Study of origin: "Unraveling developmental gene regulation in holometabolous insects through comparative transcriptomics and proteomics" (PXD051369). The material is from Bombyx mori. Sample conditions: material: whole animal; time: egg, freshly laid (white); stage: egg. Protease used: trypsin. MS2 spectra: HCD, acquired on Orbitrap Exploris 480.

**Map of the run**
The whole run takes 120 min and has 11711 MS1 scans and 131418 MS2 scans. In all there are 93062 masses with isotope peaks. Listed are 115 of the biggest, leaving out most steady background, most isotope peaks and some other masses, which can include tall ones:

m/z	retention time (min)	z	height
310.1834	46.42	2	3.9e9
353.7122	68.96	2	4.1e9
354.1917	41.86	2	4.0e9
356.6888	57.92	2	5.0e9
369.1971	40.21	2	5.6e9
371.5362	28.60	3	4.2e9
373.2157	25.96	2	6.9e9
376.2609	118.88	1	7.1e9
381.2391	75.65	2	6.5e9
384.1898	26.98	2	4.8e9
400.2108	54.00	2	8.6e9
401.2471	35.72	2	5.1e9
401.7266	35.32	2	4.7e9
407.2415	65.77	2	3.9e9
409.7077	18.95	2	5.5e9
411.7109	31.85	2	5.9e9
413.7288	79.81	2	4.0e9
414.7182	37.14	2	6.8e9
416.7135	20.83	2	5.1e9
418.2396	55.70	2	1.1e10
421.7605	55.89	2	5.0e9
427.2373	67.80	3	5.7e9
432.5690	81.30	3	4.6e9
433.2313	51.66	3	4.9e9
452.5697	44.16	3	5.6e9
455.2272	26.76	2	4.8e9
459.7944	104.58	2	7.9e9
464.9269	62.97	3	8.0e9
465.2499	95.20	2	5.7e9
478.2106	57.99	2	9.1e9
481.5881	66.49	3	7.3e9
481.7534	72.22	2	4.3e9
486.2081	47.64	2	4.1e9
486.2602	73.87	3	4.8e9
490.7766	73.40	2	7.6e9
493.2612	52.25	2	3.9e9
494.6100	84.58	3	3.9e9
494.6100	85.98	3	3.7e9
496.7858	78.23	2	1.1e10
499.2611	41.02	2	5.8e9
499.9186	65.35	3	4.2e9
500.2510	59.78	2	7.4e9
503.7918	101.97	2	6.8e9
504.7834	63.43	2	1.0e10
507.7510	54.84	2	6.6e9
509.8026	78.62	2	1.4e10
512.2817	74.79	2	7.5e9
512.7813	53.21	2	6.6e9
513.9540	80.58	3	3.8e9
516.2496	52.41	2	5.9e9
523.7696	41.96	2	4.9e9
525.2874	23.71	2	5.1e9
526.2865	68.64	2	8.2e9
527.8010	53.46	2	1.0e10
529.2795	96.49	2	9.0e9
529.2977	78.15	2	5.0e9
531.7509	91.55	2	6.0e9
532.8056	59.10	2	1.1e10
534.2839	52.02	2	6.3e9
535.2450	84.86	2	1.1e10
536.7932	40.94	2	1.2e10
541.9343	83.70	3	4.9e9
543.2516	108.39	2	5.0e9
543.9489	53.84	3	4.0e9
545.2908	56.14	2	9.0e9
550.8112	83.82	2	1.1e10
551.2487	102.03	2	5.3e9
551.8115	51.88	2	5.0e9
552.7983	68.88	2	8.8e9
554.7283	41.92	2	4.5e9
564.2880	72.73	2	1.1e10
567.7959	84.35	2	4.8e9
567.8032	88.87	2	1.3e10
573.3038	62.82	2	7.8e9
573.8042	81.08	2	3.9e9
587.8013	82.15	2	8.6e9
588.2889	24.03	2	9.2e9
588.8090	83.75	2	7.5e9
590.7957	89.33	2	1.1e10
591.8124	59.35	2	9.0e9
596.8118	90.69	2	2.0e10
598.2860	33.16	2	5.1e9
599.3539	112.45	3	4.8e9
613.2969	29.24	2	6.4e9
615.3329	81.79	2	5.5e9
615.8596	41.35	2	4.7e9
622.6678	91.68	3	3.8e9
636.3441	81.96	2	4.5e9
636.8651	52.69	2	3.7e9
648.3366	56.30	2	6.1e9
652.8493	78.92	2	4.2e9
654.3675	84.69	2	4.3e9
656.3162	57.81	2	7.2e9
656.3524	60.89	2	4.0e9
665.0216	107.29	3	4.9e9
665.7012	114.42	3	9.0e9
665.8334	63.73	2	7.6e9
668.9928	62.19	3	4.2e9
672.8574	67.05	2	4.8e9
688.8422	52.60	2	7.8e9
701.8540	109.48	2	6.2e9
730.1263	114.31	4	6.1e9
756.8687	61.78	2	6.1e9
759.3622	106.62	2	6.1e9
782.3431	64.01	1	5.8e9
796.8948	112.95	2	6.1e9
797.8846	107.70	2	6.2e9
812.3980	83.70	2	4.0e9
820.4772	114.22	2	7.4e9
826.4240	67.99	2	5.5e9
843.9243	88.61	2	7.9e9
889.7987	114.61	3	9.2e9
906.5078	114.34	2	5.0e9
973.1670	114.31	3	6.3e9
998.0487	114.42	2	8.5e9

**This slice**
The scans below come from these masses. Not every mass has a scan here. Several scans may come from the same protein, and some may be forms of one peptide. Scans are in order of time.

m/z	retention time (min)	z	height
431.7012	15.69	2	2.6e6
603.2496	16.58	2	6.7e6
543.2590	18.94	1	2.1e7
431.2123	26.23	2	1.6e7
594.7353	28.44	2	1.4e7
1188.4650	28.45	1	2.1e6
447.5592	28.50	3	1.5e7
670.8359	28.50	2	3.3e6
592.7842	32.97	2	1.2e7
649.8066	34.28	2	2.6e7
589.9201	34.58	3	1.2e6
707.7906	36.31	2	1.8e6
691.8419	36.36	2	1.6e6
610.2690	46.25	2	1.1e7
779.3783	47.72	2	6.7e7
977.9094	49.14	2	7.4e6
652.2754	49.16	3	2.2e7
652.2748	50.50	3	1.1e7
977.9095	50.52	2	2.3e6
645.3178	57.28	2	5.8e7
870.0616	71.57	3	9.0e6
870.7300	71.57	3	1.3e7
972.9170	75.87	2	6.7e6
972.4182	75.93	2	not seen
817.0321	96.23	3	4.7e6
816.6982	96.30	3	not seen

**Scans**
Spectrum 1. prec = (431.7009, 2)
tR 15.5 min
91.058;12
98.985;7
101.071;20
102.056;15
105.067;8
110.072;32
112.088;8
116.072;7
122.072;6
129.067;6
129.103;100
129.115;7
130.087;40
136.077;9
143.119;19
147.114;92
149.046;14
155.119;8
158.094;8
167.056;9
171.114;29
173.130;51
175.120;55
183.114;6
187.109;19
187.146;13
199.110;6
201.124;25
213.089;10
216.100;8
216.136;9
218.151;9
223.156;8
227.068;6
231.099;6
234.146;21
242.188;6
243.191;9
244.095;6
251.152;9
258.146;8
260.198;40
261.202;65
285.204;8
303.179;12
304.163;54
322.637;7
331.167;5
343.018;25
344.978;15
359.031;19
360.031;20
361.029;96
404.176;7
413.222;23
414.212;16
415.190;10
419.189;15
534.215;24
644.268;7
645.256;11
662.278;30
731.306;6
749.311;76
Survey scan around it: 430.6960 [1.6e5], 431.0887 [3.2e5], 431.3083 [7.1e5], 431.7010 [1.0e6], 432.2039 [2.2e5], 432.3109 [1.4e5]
ID: LSQDDER - 0.99
From: EGF-like domain-containing protein (A0A8R2QS72)
Annotated peaks: y6 (749.311), y1 (175.120), y2 (304.163), a2 (173.130), y5 (662.278), b2 (201.124), y4 (534.215), immonium Q (101.071), y3 (419.189), immonium E (102.056), y5-NH3 (645.256), immonium R-NH3 (112.088), y1-NH3 (158.094), y5-H2O (644.268), y5-H2O²⁺ (322.637), immonium R (129.115), y6-H2O (731.306), b2-H2O (183.114)

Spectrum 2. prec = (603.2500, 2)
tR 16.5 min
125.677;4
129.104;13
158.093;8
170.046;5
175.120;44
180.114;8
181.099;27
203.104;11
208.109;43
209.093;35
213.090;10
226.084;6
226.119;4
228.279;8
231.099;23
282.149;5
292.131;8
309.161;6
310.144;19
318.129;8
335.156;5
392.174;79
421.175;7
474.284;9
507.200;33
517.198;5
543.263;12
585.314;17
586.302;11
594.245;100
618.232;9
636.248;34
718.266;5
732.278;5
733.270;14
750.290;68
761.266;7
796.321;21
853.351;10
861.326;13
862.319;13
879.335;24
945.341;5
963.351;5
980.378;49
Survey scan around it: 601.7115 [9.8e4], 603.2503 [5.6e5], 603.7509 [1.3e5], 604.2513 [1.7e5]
ID: QPTENEDGC(cam)R - 0.99
From: EGF-like domain-containing protein (A0A8R2QS72)
Annotated peaks: prec-H2O²⁺ (594.245), y3 (392.174), y6 (750.290), y8 (980.378), y1 (175.120), b2-H2O (208.109), b2-NH3 (209.093), y5 (636.248), y4 (507.200), y7 (879.335), internal TE (231.099), b7-H2O (796.321), b3-NH3 (310.144), y6-NH3 (733.270), y7-H2O (861.326), y7-NH3 (862.319), internal TE-CO (203.104), internal TE-H2O (213.090), b8-H2O (853.351), y5-H2O (618.232), y2-NH3 (318.129), y1-NH3 (158.093), b3-H2O (309.161), y6-H2O (732.278), y2 (335.156), y8-NH3 (963.351), b2 (226.119)

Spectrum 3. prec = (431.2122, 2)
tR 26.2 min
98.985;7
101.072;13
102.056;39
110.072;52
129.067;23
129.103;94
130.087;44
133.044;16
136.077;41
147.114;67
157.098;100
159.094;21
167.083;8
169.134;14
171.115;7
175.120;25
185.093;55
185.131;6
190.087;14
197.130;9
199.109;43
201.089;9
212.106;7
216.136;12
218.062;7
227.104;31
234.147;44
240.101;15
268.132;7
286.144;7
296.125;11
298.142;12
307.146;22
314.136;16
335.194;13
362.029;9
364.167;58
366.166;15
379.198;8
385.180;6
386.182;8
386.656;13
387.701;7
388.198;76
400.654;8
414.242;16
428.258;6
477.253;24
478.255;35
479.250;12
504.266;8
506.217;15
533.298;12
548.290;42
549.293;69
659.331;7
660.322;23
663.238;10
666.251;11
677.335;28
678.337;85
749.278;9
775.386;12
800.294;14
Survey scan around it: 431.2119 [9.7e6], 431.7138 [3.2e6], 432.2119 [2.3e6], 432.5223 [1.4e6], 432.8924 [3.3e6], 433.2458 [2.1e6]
ID: SPEAIGC(cam)K - 0.99
From: EGF-like domain-containing protein (A0A8R2QS72)
Annotated peaks: a2 (157.098), y1-H2O (129.103), y1 (147.114), y3 (364.167), b2 (185.093), y1-NH3 (130.087), y5 (548.290), immonium E (102.056), y6 (677.335), y4 (477.253), y2 (307.146), b3 (314.136), immonium C(cam) (133.044), internal PEA (298.142), b3-H2O (296.125), b2-H2O (167.083), y7²⁺ (387.701), a3 (286.144)

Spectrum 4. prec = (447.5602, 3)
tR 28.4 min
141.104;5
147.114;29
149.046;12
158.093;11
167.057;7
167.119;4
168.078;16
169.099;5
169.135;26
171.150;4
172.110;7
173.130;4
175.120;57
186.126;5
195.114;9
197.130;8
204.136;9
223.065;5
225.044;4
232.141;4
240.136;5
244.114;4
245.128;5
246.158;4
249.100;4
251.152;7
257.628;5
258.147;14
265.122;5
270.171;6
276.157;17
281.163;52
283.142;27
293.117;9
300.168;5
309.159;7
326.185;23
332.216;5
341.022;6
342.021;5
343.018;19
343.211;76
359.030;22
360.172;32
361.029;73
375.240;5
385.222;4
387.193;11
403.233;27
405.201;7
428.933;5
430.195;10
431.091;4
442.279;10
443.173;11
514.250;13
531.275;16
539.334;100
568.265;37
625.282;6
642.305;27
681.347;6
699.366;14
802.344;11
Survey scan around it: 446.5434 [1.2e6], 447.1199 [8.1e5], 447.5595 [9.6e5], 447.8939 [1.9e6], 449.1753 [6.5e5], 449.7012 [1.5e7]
ID: KAC(cam)PGQC(cam)PVPAR - 0.99
From: EGF-like domain-containing protein (A0A8R2QS72)
Annotated peaks: y5 (539.334), y3 (343.211), y1 (175.120), b3 (360.172), internal PGQ (283.142), b6 (642.305), internal PV-CO (169.135), y3-NH3 (326.185), y6 (699.366), b5 (514.250), b7 (802.344), y1-NH3 (158.093), internal C(cam)PGQ (443.173), y4 (442.279), internal PV (197.130), y3²⁺ (172.110), y5²⁺ (270.171), b6-NH3 (625.282), internal PA (169.099), internal PA-CO (141.104), b5²⁺ (257.628), y2 (246.158)

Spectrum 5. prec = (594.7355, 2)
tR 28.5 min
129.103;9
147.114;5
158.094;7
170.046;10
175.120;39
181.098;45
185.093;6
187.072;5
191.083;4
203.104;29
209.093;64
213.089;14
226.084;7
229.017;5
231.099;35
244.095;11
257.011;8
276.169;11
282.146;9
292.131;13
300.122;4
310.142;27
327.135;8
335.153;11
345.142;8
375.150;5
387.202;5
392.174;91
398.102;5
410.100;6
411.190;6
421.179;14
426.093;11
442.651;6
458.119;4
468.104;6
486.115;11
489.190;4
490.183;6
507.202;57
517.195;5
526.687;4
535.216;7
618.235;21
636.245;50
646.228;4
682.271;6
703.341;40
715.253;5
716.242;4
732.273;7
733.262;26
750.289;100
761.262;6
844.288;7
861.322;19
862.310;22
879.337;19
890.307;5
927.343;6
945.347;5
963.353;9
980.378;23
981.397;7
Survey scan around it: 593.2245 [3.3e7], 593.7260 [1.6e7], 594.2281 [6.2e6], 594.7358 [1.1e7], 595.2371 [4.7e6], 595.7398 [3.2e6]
Relative to scan 2, this peptide measures about 17.03 Da lighter. The peaks in common include that scan's y1, y2, y3, y4, y5, y6, y7 and y8. Shifted by that mass: that scan's b2 to 209.093.
ID: (pyro)-QPTENEDGC(cam)R - 0.99
From: EGF-like domain-containing protein (A0A8R2QS72)
Annotated peaks: y6 (750.289), y3 (392.174), b2 (209.093), y4 (507.202), y5 (636.245), a2 (181.098), y1 (175.120), internal TE (231.099), internal TE-CO (203.104), b3 (310.142), y6-NH3 (733.262), y8 (980.378), y7-NH3 (862.310), y5-H2O (618.235), y7-H2O (861.322), y7 (879.337), internal TE-H2O (213.089), b4-H2O (421.179), b3-H2O (292.131), internal EN (244.095), y2 (335.153), a3 (282.146), y8-NH3 (963.353), internal TEN (345.142), internal TEN-H2O (327.135), y6-H2O (732.273), b5-H2O (535.216), internal EN-H2O (226.084), y1-NH3 (158.094), b6 (682.271), y3-NH3 (375.150), y4-H2O (489.190), b2-H2O (191.083)

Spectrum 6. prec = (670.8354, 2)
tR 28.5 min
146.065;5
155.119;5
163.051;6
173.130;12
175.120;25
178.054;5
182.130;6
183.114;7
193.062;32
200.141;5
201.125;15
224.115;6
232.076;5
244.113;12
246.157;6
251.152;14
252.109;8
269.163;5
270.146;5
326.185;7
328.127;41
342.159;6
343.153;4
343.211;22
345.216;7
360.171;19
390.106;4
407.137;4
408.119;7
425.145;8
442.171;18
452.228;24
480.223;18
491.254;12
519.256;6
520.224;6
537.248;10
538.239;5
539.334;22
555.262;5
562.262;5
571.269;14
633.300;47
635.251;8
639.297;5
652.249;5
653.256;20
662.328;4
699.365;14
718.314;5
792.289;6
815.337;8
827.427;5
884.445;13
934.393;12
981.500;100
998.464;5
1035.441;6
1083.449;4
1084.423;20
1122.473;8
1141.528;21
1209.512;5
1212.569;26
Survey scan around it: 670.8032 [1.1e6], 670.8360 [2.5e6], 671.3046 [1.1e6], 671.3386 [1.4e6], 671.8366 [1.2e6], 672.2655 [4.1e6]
Same neutral mass as scan 4, in a different charge state and at about the same time. Recurring here: that scan's b3, y1, y2, y3, y5 and y6.
ID: KAC(cam)PGQC(cam)PVPAR - 0.99
From: EGF-like domain-containing protein (A0A8R2QS72)
Annotated peaks: y9 (981.500), y11 (1212.569), y1 (175.120), y5 (539.334), y3 (343.211), y10 (1141.528), b3 (360.171), y6 (699.365), y10²⁺ (571.269), y8 (884.445), y9²⁺ (491.254), b2-NH3 (183.114), y3-NH3 (326.185), b3-H2O (342.159), b2-H2O (182.130), y2 (246.157), internal AC(cam) (232.076), y7 (827.427), b2 (200.141), b9 (998.464), internal PGQC(cam)PV (639.297), prec-NH3²⁺ (662.328)

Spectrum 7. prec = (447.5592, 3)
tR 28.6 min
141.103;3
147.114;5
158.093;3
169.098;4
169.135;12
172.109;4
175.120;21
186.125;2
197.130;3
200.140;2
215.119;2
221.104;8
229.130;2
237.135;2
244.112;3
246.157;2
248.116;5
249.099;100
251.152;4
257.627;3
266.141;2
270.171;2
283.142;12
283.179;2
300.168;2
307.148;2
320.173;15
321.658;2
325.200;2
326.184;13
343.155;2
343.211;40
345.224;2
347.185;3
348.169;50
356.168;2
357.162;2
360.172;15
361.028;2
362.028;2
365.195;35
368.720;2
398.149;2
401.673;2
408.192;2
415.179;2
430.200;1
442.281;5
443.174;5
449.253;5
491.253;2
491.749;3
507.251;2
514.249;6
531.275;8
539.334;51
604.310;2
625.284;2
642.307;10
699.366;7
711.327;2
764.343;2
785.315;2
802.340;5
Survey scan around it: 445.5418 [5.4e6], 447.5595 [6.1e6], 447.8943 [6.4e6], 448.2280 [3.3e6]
The same neutral mass as scan 6, at another charge and at about the same time. Shared peaks include scan 6's b2, b3, y1, y2, y3, y5, y6 and y9²⁺.
ID: KAC(cam)PGQC(cam)PVPAR - 0.99
From: EGF-like domain-containing protein (A0A8R2QS72)
Annotated peaks: y5 (539.334), y3 (343.211), y1 (175.120), b3 (360.172), y3-NH3 (326.184), internal PGQ (283.142), b6 (642.307), y6 (699.366), b5 (514.249), b7 (802.340), internal C(cam)PGQ (443.174), y4 (442.281), y3²⁺ (172.109), y1-NH3 (158.093), b5²⁺ (257.627), y9²⁺ (491.253), b6²⁺ (321.658), y5²⁺ (270.171), b6-NH3 (625.284), y3-H2O (325.200), b7-NH3 (785.315), internal C(cam)PV (357.162), b2 (200.140), y2-NH3 (229.130), b7²⁺ (401.673), y2 (246.157)

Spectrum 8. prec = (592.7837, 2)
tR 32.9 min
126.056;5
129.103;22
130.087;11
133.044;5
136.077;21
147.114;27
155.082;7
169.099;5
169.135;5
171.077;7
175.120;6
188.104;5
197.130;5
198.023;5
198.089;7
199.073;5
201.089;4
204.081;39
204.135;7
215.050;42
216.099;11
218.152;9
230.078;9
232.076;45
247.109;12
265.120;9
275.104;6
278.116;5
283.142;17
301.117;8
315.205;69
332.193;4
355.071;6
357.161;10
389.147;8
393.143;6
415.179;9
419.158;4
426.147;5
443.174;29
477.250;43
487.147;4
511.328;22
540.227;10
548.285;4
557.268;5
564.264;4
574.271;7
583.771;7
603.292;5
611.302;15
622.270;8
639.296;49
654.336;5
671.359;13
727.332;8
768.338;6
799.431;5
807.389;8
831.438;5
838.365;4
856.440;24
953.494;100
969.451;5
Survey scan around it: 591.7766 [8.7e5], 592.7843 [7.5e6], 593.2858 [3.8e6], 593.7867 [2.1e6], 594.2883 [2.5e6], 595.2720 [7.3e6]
ID: AC(cam)PGQC(cam)PVPAK - 0.99
From: EGF-like domain-containing protein (A0A8R2QS72)
Annotated peaks: y9 (953.494), y3 (315.205), internal PGQC(cam)PV (639.296), b2 (232.076), y9²⁺ (477.250), a2 (204.081), internal C(cam)PGQ (443.174), y1 (147.114), y8 (856.440), y5 (511.328), y1-H2O (129.103), internal PGQ (283.142), y6 (671.359), y1-NH3 (130.087), internal PGQC(cam)P (540.227), internal C(cam)PV (357.161), y2 (218.152), internal PG (155.082), immonium C(cam) (133.044), internal PV (197.130), internal PV-CO (169.135), y10²⁺ (557.268), y6-NH3 (654.336), internal PA (169.099)

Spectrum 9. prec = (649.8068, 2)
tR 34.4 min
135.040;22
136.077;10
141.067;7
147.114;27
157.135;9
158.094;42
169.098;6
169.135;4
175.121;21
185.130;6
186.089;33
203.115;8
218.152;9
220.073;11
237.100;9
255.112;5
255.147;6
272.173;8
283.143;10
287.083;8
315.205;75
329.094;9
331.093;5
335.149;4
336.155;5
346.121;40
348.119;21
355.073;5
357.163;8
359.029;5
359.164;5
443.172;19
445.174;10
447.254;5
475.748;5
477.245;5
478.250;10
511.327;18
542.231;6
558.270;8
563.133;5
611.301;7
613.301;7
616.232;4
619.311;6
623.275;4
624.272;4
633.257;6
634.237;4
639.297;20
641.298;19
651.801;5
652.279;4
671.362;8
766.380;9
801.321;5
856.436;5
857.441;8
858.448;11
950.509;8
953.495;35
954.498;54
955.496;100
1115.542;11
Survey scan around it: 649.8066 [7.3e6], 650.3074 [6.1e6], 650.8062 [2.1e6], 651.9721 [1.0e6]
Against scan 8, this peptide measures about 114.05 Da heavier. The peaks in common include scan 8's y1, y2, y3, y5, y6, y8, y9 and y9²⁺. Shifted by that mass: scan 8's b2 to 346.121 (b3 here).
ID: NAC(cam)PGQC(cam)PVPAK - 0.99
From: EGF-like domain-containing protein (A0A8R2QS72)
Annotated peaks: y3 (315.205), a2 (158.094), b3 (346.121), y9 (953.495), b2 (186.089), y1 (147.114), internal PGQC(cam)PV (639.297), prec-NH3²⁺ (641.298), b4 (443.172), y5 (511.327), internal PGQ (283.143), y2 (218.152), b3-NH3 (329.094), internal C(cam)PV (357.163), y6 (671.362), y8 (856.436), y9²⁺ (477.245)

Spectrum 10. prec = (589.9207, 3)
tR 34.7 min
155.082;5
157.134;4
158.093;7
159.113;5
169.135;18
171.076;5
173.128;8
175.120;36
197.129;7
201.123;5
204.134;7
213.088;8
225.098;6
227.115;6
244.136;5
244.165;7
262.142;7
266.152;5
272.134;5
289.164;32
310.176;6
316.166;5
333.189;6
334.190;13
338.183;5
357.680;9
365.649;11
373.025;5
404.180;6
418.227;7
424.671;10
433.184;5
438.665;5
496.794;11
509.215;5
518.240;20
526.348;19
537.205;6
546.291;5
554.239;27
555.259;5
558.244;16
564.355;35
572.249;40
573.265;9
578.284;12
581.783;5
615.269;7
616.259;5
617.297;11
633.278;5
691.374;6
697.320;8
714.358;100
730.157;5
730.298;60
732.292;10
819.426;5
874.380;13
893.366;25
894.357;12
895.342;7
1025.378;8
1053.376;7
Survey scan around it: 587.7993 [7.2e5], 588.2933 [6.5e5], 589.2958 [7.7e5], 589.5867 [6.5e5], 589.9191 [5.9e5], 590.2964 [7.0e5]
ID: SRC(cam)PNDYC(cam)PVNDNR with an M+1 precursor - 0.99
From: EGF-like domain-containing protein (A0A8R2QS72)
Annotated peaks: y6 (714.358), b6 (730.298), y1 (175.120), y2 (289.164), b7 (893.366), y4 (518.240), internal PV-CO (169.135), y7 (874.380), b6²⁺ (365.649), y5 (617.297), y6²⁺ (357.680), y6-NH3 (697.320), internal PV (197.129), b5 (615.269), y1-NH3 (158.093), b8 (1053.376), b2-NH3 (227.115), b10-H2O²⁺ (616.259), b2 (244.136), y2-NH3 (272.134), b7-NH3²⁺ (438.665)

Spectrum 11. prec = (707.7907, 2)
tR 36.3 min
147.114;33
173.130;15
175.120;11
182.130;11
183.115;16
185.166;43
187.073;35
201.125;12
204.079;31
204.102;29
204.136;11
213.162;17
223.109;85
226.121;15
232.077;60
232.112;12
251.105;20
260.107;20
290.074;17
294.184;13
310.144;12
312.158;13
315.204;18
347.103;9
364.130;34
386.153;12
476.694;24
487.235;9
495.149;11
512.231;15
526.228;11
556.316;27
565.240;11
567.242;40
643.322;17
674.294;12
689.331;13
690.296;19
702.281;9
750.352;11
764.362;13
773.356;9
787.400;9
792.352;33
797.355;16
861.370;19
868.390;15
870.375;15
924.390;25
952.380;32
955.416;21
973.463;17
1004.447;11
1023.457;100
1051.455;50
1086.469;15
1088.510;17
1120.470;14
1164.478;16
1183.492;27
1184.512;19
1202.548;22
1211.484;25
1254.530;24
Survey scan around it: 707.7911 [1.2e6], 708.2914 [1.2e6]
ID: SYC(cam)RPQC(cam)VC(cam)AN - 0.99
From: EGF-like domain-containing protein (A0A8R2QS72)
Annotated peaks: a8 (1023.457), a2 (223.109), b8 (1051.455), b4 (567.242), y2-NH3 (187.073), y3 (364.130), b6 (792.352), b7 (952.380), y2 (204.102), a9 (1183.492), b9 (1211.484), a7 (924.390), b7²⁺ (476.694), b2 (251.105), y9 (1164.478), internal PQC(cam) (386.153), b8²⁺ (526.228), y8 (1004.447), y3-NH3 (347.103)

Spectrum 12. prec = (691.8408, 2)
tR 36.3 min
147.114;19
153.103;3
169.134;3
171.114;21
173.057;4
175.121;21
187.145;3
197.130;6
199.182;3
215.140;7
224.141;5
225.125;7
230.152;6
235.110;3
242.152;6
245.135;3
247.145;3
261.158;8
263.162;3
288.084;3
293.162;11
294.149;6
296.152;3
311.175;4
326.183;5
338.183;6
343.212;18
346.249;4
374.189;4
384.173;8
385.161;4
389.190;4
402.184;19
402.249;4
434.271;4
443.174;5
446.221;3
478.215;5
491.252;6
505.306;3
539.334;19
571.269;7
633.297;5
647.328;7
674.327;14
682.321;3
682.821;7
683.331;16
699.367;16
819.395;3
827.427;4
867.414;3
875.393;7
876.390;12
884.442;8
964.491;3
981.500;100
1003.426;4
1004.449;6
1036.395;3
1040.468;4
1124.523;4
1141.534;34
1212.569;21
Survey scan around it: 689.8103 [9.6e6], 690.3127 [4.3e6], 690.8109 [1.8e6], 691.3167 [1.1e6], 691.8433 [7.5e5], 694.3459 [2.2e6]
Compared with scan 4, this peptide measures about 42.01 Da heavier. Recurring here: that scan's y1, y3, y5 and y6. Moved by the same mass: that scan's b3 to 402.184.
ID: (ac)-KAC(cam)PGQC(cam)PVPAR - 0.90
From: EGF-like domain-containing protein (A0A8R2QS72)
Annotated peaks: y9 (981.500), y10 (1141.534), b1 (171.114), y1 (175.121), y11 (1212.569), y5 (539.334), b3 (402.184), y3 (343.212), y6 (699.367), prec-NH3²⁺ (683.331), y8 (884.442), b3-H2O (384.173), y10²⁺ (571.269), b2-NH3 (225.125), b2 (242.152), y9²⁺ (491.252), internal PV (197.130), b2-H2O (224.141), internal C(cam)PGQ (443.174), y3-NH3 (326.183), b9 (1040.468), b3-NH3 (385.161), a3 (374.189), y7 (827.427), y8-NH3 (867.414), internal PV-CO (169.134)

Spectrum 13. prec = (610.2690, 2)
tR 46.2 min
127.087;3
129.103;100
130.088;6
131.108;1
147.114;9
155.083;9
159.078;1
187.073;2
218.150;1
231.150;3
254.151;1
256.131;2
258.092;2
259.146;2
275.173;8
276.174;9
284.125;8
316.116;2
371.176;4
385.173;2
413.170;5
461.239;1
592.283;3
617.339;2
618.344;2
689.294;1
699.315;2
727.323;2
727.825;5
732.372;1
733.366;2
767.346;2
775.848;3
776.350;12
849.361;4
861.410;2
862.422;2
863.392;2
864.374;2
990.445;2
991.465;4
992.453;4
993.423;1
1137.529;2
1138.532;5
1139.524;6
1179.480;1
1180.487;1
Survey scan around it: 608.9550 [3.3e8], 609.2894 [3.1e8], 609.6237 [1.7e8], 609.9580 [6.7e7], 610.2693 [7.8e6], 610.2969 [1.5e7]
ID: C(cam)PLPC(cam)PSTC(cam)K - 0.90
From: EGF-like domain-containing protein (A0A8R2QS72)
Annotated peaks: y1-H2O (129.103), y1 (147.114), y1-NH3 (130.088), y7 (849.361), b3 (371.176), y5 (592.283), b2 (258.092)

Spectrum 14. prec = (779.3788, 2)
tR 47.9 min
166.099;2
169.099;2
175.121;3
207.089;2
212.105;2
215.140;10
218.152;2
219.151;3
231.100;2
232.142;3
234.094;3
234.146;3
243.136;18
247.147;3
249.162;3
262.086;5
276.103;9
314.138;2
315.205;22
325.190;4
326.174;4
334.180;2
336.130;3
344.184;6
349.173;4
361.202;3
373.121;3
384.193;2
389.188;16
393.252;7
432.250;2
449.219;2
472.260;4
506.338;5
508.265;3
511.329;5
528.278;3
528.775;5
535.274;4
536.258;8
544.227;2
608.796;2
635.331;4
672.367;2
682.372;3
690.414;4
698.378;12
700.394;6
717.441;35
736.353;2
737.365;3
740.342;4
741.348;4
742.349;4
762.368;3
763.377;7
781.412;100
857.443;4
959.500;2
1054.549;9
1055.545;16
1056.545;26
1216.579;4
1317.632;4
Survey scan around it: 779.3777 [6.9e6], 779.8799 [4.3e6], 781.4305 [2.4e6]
ID: IETC(cam)PTGQC(cam)PVPAK - 0.90
From: EGF-like domain-containing protein (A0A8R2QS72)
Annotated peaks: y3 (315.205), b2 (243.136), a2 (215.140), y10 (1054.549), b3 (344.184), y5 (511.329), b3-H2O (326.174), y2 (218.152)

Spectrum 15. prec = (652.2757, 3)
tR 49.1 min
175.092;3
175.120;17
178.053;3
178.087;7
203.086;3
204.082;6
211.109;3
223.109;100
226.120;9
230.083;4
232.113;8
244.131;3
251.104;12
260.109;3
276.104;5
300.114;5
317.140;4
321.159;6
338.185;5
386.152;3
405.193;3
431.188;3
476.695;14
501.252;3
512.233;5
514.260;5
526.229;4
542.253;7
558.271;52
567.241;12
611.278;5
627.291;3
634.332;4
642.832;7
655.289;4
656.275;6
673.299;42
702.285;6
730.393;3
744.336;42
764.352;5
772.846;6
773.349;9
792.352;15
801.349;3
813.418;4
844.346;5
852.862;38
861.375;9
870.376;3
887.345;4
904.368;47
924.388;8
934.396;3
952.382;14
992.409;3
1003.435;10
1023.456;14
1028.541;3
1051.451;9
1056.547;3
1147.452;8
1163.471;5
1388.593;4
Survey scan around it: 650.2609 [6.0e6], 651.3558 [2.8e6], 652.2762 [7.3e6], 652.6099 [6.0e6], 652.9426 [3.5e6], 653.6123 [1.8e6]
Against scan 11, this peptide measures about 540.24 Da heavier. The peaks in common include scan 11's b2, b4, b6, b7, b7²⁺, b8 and b8²⁺. Shifted by that mass: scan 11's y2 to 744.336 (y6 here), y3 to 904.368 (y7 here).
ID: SYC(cam)RPQC(cam)VC(cam)AN(deam)GYYR - 0.99
From: EGF-like domain-containing protein (A0A8R2QS72)
Annotated peaks: a2 (223.109), y4 (558.271), y7 (904.368), y5 (673.299), y6 (744.336), y13²⁺ (852.862), y1 (175.120), b6 (792.352), b7 (952.382), a8 (1023.456), b7²⁺ (476.695), b4 (567.241), b2 (251.104), y8 (1003.435), b8 (1051.451), internal PQ (226.120), y12²⁺ M+1 (773.349), internal C(cam)V-CO (232.113), a7 (924.388), internal C(cam)RPQ (542.253), y12²⁺ (772.846), y2-NH3 (321.159), y5-NH3 (656.275), a6 (764.352), y13-NH3²⁺ (844.346), y9 (1163.471), y2 (338.185), y7-NH3 (887.345), b8²⁺ (526.229), internal C(cam)R (317.140), y11 (1388.593), internal C(cam)V (260.109), y14²⁺ (934.396), internal PQC(cam) (386.152), y3 (501.252)

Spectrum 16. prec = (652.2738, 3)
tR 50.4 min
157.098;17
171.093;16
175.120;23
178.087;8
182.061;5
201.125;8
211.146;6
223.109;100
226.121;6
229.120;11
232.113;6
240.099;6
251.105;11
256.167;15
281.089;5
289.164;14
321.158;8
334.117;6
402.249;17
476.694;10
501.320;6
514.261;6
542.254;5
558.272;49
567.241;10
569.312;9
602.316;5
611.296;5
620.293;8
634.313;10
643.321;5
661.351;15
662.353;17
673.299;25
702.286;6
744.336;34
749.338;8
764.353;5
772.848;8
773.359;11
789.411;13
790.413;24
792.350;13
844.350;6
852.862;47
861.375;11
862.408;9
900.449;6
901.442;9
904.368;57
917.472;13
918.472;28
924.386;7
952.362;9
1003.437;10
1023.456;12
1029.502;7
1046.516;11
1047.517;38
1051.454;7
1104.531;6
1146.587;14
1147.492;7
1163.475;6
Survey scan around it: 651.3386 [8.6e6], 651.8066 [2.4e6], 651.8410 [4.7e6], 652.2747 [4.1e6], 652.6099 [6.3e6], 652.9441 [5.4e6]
The same precursor as scan 15. Recurring here: scan 15's y4, y5, y6, y7, y8, y9, y12²⁺ and y13²⁺.
ID: SYC(cam)RPQC(cam)VC(cam)AN(deam)GYYR - 0.99
From: EGF-like domain-containing protein (A0A8R2QS72)
Annotated peaks: a2 (223.109), y7 (904.368), y4 (558.272), y13²⁺ (852.862), y6 (744.336), y5 (673.299), y1 (175.120), b6 (792.350), a8 (1023.456), b2 (251.105), y8 (1003.437), b7²⁺ (476.694), b4 (567.241), y12²⁺ (772.848), y2-NH3 (321.158), b8 (1051.454), internal PQ (226.121), y9 (1163.475), y13-NH3²⁺ (844.350), internal C(cam)RPQ (542.254), a6 (764.353)

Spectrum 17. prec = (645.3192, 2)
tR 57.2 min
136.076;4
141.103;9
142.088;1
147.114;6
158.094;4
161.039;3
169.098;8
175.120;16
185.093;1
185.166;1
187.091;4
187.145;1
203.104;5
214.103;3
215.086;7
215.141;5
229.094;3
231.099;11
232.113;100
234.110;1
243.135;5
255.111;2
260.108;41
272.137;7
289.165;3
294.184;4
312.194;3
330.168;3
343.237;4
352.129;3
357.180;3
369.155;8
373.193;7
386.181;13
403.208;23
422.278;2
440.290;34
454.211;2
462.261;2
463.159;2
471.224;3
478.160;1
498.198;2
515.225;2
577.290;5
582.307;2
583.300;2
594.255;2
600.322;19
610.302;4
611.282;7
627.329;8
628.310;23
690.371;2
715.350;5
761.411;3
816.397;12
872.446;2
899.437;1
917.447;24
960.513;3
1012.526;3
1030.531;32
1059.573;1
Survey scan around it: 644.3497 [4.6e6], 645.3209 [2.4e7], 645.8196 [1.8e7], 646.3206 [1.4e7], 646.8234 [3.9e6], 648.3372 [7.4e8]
ID: C(cam)VLTTDC(cam)PPVK - 0.99
From: EGF-like domain-containing protein (A0A8R2QS72)
Annotated peaks: a2 (232.113), b2 (260.108), y4 (440.290), y9 (1030.531), y8 (917.447), y5 (600.322), y7 (816.397), b3 (373.193), y1 (147.114), y6 (715.350), internal TT (203.104), internal LT (215.141), y3 (343.237), internal PPV (294.184), y9-H2O (1012.526), y4-H2O (422.278), y5-NH3 (583.300), y8-H2O (899.437), internal LT-CO (187.145), internal TT-H2O (185.093), internal TTDC(cam) (478.160)

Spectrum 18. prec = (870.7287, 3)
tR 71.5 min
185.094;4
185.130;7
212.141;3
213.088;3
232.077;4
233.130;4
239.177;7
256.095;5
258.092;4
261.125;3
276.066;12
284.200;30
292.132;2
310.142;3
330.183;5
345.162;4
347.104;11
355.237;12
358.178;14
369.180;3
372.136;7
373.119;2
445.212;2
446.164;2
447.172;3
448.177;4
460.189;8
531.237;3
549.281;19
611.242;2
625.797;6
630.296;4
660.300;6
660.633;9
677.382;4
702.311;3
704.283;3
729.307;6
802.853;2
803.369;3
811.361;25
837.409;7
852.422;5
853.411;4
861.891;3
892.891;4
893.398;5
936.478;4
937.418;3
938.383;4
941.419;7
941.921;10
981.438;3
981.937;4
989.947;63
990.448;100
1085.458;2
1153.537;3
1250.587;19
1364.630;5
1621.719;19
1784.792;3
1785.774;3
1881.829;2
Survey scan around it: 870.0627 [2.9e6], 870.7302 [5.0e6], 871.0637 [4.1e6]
ID: AVIAC(cam)DPPYPC(cam)NPGC(cam)VC(cam)KPNYR with an M+2 precursor - 0.98
From: EGF-like domain-containing protein (A0A8R2QS72)
Annotated peaks: y16²⁺ M+1 (990.448), y16²⁺ (989.947), b3 (284.200), y13²⁺ (811.361), y13 (1621.719), y4 (549.281), y10 (1250.587), internal PPY (358.178), b4 (355.237), internal C(cam)D (276.066), internal AC(cam)D (347.104), y15²⁺ M+1 (941.921), internal IAC(cam)D (460.189), internal PC(cam)N (372.136), internal IA (185.130), y6 (837.409), y15²⁺ (941.419), y10²⁺ (625.797), internal PPYPC(cam)N (729.307), y14²⁺ M+1 (893.398), y11 (1364.630), internal PY-CO (233.130), y16-NH3²⁺ M+1 (981.937), internal IAC(cam) (345.162), y7 (936.478), internal PC(cam) (258.092), y5 (677.382), internal DP-CO (185.094), y14²⁺ (892.891), internal AC(cam) (232.077), b6 (630.296), internal DP (213.088), internal PY (261.125), y16-NH3²⁺ (981.438), internal DPP (310.142), internal PGC(cam)VC(cam)K (702.311), y14 (1784.792), y9 (1153.537), internal C(cam)DP (373.119), y15 (1881.829), y13-NH3²⁺ (802.853)

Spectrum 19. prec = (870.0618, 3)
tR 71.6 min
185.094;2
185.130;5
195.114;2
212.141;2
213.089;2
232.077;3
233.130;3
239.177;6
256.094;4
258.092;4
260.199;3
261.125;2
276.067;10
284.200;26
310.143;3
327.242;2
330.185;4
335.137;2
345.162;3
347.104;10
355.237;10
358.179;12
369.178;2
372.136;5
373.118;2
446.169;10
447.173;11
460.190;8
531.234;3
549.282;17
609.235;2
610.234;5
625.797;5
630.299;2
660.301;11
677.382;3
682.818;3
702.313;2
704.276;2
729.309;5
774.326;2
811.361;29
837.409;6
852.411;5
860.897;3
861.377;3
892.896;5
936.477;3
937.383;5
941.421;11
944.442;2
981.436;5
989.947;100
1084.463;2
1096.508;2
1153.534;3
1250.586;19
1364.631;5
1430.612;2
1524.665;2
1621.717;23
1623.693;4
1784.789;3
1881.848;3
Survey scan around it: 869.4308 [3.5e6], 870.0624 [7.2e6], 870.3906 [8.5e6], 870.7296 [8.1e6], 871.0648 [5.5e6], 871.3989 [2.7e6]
ID: AVIAC(cam)DPPYPC(cam)NPGC(cam)VC(cam)KPNYR - 0.98
From: EGF-like domain-containing protein (A0A8R2QS72)
Annotated peaks: y16²⁺ (989.947), y13²⁺ (811.361), b3 (284.200), y13 (1621.717), y10 (1250.586), y4 (549.282), internal PPY (358.179), y15²⁺ (941.421), b4 (355.237), internal C(cam)D (276.067), internal AC(cam)D (347.104), internal IAC(cam)D (460.190), y6 (837.409), internal PC(cam)N (372.136), y10²⁺ (625.797), y14²⁺ (892.896), y16-NH3²⁺ (981.436), internal IA (185.130), internal PPYPC(cam)N (729.309), y11 (1364.631), internal PC(cam) (258.092), internal IAC(cam) (345.162), y5 (677.382), internal PY-CO (233.130), y15 (1881.848), internal AC(cam) (232.077), y7 (936.477), y11²⁺ (682.818), y14 (1784.789), internal DPP (310.143), y9 (1153.534), internal PGC(cam)VC(cam)K (702.313), a4 (327.242), b6 (630.299), internal PY (261.125), internal DP-CO (185.094), y12 (1524.665), internal C(cam)DP (373.118), y8 (1096.508), internal PP (195.114), internal DP (213.089)

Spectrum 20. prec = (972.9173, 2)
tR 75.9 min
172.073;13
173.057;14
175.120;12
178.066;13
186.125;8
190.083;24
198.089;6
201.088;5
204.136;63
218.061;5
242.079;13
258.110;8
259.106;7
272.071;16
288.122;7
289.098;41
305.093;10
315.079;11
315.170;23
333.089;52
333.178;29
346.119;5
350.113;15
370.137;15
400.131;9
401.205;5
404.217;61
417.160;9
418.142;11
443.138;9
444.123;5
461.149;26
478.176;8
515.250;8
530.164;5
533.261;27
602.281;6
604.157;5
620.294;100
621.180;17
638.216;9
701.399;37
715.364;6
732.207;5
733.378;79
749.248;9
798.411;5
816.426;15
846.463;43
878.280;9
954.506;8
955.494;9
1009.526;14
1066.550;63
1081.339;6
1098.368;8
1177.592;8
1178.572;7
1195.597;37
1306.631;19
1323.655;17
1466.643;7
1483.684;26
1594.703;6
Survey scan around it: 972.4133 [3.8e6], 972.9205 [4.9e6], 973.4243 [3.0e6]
ID: DGC(cam)QC(cam)QEGYILSEAEGK with an M+1 precursor - 0.99
From: EGF-like domain-containing protein (A0A8R2QS72)
Annotated peaks: y6 (620.294), y7 (733.378), y10 (1066.550), y2 (204.136), y4 (404.217), b3 (333.089), y8 (846.463), internal C(cam)Q (289.098), y11 (1195.597), y3 (333.178), y5 (533.261), y13 (1483.684), b4 (461.149), y3-H2O (315.170), y12-NH3 (1306.631), y12 (1323.655), b5 (621.180), y9 (1009.526), b2 (173.057), b3-H2O (315.079), internal C(cam)QE (418.142), a3 (305.093), b4-H2O (443.138), internal QC(cam)Q (417.160), internal C(cam)QE-H2O (400.131), b7 (878.280), b9 (1098.368), y2-H2O (186.125), internal QE (258.110), y5-H2O (515.250), y11-H2O (1177.592), internal SEA (288.122), y11-NH3 (1178.572), b9-NH3 (1081.339), y7-H2O (715.364), y6-H2O (602.281), internal GC(cam)Q (346.119), internal EA (201.088), b6-NH3 (732.207), b5-NH3 (604.157), internal LSEA (401.205), b4-NH3 (444.123), internal GC(cam) (218.061)

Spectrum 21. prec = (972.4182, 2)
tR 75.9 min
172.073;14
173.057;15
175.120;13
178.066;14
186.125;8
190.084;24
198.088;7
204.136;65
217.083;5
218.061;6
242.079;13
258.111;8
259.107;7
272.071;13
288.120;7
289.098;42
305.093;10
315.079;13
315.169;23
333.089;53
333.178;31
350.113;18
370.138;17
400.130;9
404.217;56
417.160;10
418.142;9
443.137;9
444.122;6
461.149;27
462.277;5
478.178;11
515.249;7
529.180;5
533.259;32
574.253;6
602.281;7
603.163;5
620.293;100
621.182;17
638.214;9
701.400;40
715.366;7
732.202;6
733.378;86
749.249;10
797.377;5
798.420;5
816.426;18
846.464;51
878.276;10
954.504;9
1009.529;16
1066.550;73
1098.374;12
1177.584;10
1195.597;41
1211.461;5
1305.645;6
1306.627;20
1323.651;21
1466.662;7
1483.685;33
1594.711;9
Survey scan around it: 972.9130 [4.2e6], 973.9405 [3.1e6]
ID: DGC(cam)QC(cam)QEGYILSEAEGK - 0.99
From: EGF-like domain-containing protein (A0A8R2QS72)
Annotated peaks: y6 (620.293), y7 (733.378), y10 (1066.550), y2 (204.136), y4 (404.217), b3 (333.089), y8 (846.464), internal C(cam)Q (289.098), y11 (1195.597), y13 (1483.685), y5 (533.259), y3 (333.178), b4 (461.149), y3-H2O (315.169), y12 (1323.651), y12-NH3 (1306.627), b5 (621.182), y9 (1009.529), b2 (173.057), b3-H2O (315.079), b9 (1098.374), b7 (878.276), y11-H2O (1177.584), a3 (305.093), internal QC(cam)Q (417.160), internal C(cam)QE-H2O (400.130), internal C(cam)QE (418.142), b4-H2O (443.137), y14-NH3 (1594.711), internal QE (258.111), y2-H2O (186.125), y5-H2O (515.249), y6-H2O (602.281), internal SEA (288.120), y13-NH3 (1466.662), y7-H2O (715.366), internal GC(cam) (218.061), b4-NH3 (444.122), y12-H2O (1305.645), y14-H2O²⁺ (797.377), b10 (1211.461), internal SE (217.083)

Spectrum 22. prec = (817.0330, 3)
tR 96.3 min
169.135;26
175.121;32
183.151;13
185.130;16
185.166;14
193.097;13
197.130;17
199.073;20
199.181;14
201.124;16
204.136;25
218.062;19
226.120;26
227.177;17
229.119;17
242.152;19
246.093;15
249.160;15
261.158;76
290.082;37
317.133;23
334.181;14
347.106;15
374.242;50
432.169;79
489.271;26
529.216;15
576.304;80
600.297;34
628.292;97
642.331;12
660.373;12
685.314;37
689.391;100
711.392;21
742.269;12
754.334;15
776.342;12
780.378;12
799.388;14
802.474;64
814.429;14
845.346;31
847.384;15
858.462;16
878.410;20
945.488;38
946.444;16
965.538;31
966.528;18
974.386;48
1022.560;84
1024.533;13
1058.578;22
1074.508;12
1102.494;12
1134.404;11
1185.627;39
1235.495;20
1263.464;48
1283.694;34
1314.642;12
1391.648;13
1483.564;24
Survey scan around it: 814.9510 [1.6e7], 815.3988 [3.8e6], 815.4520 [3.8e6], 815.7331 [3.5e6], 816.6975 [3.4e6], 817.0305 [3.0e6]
ID: RC(cam)DPVGC(cam)EC(cam)EYGYILSDIGGK with an M+1 precursor - 0.99
From: EGF-like domain-containing protein (A0A8R2QS72)
Annotated peaks: y7 (689.391), b5 (628.292), y10 (1022.560), y6 (576.304), b3 (432.169), y3 (261.158), y8 (802.474), y4 (374.242), b10 (1263.464), b8 (974.386), y11 (1185.627), b6 (685.314), internal C(cam)E (290.082), a5 (600.297), b7 (845.346), y9 (965.538), internal PV-CO (169.135), y5 (489.271), y2 (204.136), b12 (1483.564), internal VGC(cam) (317.133), internal GC(cam) (218.062), internal PV (197.130), internal IL (227.177), internal DI (229.119), internal LS (201.124), b4 (529.216), internal GC(cam)E (347.106), internal GYI (334.181), internal IL-CO (199.181)

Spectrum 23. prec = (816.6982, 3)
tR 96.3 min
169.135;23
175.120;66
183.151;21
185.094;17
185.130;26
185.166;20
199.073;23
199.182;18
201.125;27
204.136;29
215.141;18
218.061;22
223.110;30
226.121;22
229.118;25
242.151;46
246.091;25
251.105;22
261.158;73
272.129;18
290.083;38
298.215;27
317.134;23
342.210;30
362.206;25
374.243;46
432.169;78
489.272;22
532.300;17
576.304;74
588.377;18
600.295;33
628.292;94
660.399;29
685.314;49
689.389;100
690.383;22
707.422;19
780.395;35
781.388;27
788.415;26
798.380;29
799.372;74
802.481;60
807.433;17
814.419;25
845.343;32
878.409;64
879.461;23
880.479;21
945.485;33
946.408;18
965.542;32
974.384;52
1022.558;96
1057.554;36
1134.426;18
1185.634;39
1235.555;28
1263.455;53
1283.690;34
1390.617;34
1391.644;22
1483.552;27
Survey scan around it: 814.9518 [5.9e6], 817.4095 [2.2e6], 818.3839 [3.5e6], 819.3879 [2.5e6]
ID: RC(cam)DPVGC(cam)EC(cam)EYGYILSDIGGK - 0.99
From: EGF-like domain-containing protein (A0A8R2QS72)
Annotated peaks: y7 (689.389), y10 (1022.558), b5 (628.292), b3 (432.169), y6 (576.304), y3 (261.158), y8 (802.481), b10 (1263.455), b8 (974.384), b6 (685.314), y4 (374.243), y11 (1185.634), internal C(cam)E (290.083), a5 (600.295), y9 (965.542), b7 (845.343), y2 (204.136), internal LS (201.125), b12 (1483.552), internal DI (229.118), internal GC(cam) (218.061), y5 (489.272), b9 (1134.426)

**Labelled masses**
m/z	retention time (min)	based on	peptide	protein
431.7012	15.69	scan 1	LSQDDER	EGF-like domain-containing protein (A0A8R2QS72)
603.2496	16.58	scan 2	QPTENEDGC(cam)R	EGF-like domain-containing protein (A0A8R2QS72)
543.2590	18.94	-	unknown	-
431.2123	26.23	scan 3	SPEAIGC(cam)K	EGF-like domain-containing protein (A0A8R2QS72)
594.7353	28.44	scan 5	(pyro)-QPTENEDGC(cam)R	EGF-like domain-containing protein (A0A8R2QS72)
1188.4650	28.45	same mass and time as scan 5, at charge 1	(pyro)-QPTENEDGC(cam)R	EGF-like domain-containing protein (A0A8R2QS72)
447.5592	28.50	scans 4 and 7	KAC(cam)PGQC(cam)PVPAR	EGF-like domain-containing protein (A0A8R2QS72)
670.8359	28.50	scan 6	KAC(cam)PGQC(cam)PVPAR	EGF-like domain-containing protein (A0A8R2QS72)
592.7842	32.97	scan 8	AC(cam)PGQC(cam)PVPAK	EGF-like domain-containing protein (A0A8R2QS72)
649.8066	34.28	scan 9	NAC(cam)PGQC(cam)PVPAK	EGF-like domain-containing protein (A0A8R2QS72)
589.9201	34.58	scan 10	SRC(cam)PNDYC(cam)PVNDNR with an M+1 precursor	EGF-like domain-containing protein (A0A8R2QS72)
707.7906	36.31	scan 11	SYC(cam)RPQC(cam)VC(cam)AN	EGF-like domain-containing protein (A0A8R2QS72)
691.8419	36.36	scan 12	(ac)-KAC(cam)PGQC(cam)PVPAR	EGF-like domain-containing protein (A0A8R2QS72)
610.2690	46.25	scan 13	C(cam)PLPC(cam)PSTC(cam)K	EGF-like domain-containing protein (A0A8R2QS72)
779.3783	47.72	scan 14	IETC(cam)PTGQC(cam)PVPAK	EGF-like domain-containing protein (A0A8R2QS72)
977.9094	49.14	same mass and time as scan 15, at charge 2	SYC(cam)RPQC(cam)VC(cam)AN(deam)GYYR	EGF-like domain-containing protein (A0A8R2QS72)
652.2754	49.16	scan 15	SYC(cam)RPQC(cam)VC(cam)AN(deam)GYYR	EGF-like domain-containing protein (A0A8R2QS72)
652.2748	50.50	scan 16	SYC(cam)RPQC(cam)VC(cam)AN(deam)GYYR	EGF-like domain-containing protein (A0A8R2QS72)
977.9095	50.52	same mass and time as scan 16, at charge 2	SYC(cam)RPQC(cam)VC(cam)AN(deam)GYYR	EGF-like domain-containing protein (A0A8R2QS72)
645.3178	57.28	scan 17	C(cam)VLTTDC(cam)PPVK	EGF-like domain-containing protein (A0A8R2QS72)
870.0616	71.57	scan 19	AVIAC(cam)DPPYPC(cam)NPGC(cam)VC(cam)KPNYR	EGF-like domain-containing protein (A0A8R2QS72)
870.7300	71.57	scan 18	AVIAC(cam)DPPYPC(cam)NPGC(cam)VC(cam)KPNYR with an M+2 precursor	EGF-like domain-containing protein (A0A8R2QS72)
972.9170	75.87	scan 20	DGC(cam)QC(cam)QEGYILSEAEGK with an M+1 precursor	EGF-like domain-containing protein (A0A8R2QS72)
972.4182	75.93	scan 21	DGC(cam)QC(cam)QEGYILSEAEGK	EGF-like domain-containing protein (A0A8R2QS72)
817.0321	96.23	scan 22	RC(cam)DPVGC(cam)EC(cam)EYGYILSDIGGK with an M+1 precursor	EGF-like domain-containing protein (A0A8R2QS72)
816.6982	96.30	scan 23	RC(cam)DPVGC(cam)EC(cam)EYGYILSDIGGK	EGF-like domain-containing protein (A0A8R2QS72)

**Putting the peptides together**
- Scans 1, 2, 3, 4, 5, 6, 7, 8, 9, 10, 11, 12, 13, 14, 15, 16, 17, 18, 19, 20, 21, 22 and 23: 15 peptides of EGF-like domain-containing protein (A0A8R2QS72). These scans cover residues 1622-1636, 1646-1657, 1763-1773, 1833-1844, 1888-1901, 1919-1928, 2034-2055, 2057-2063, 2169-2185, 2209-2226, 2228-2248 and 2272-2285 of its 2411 residues.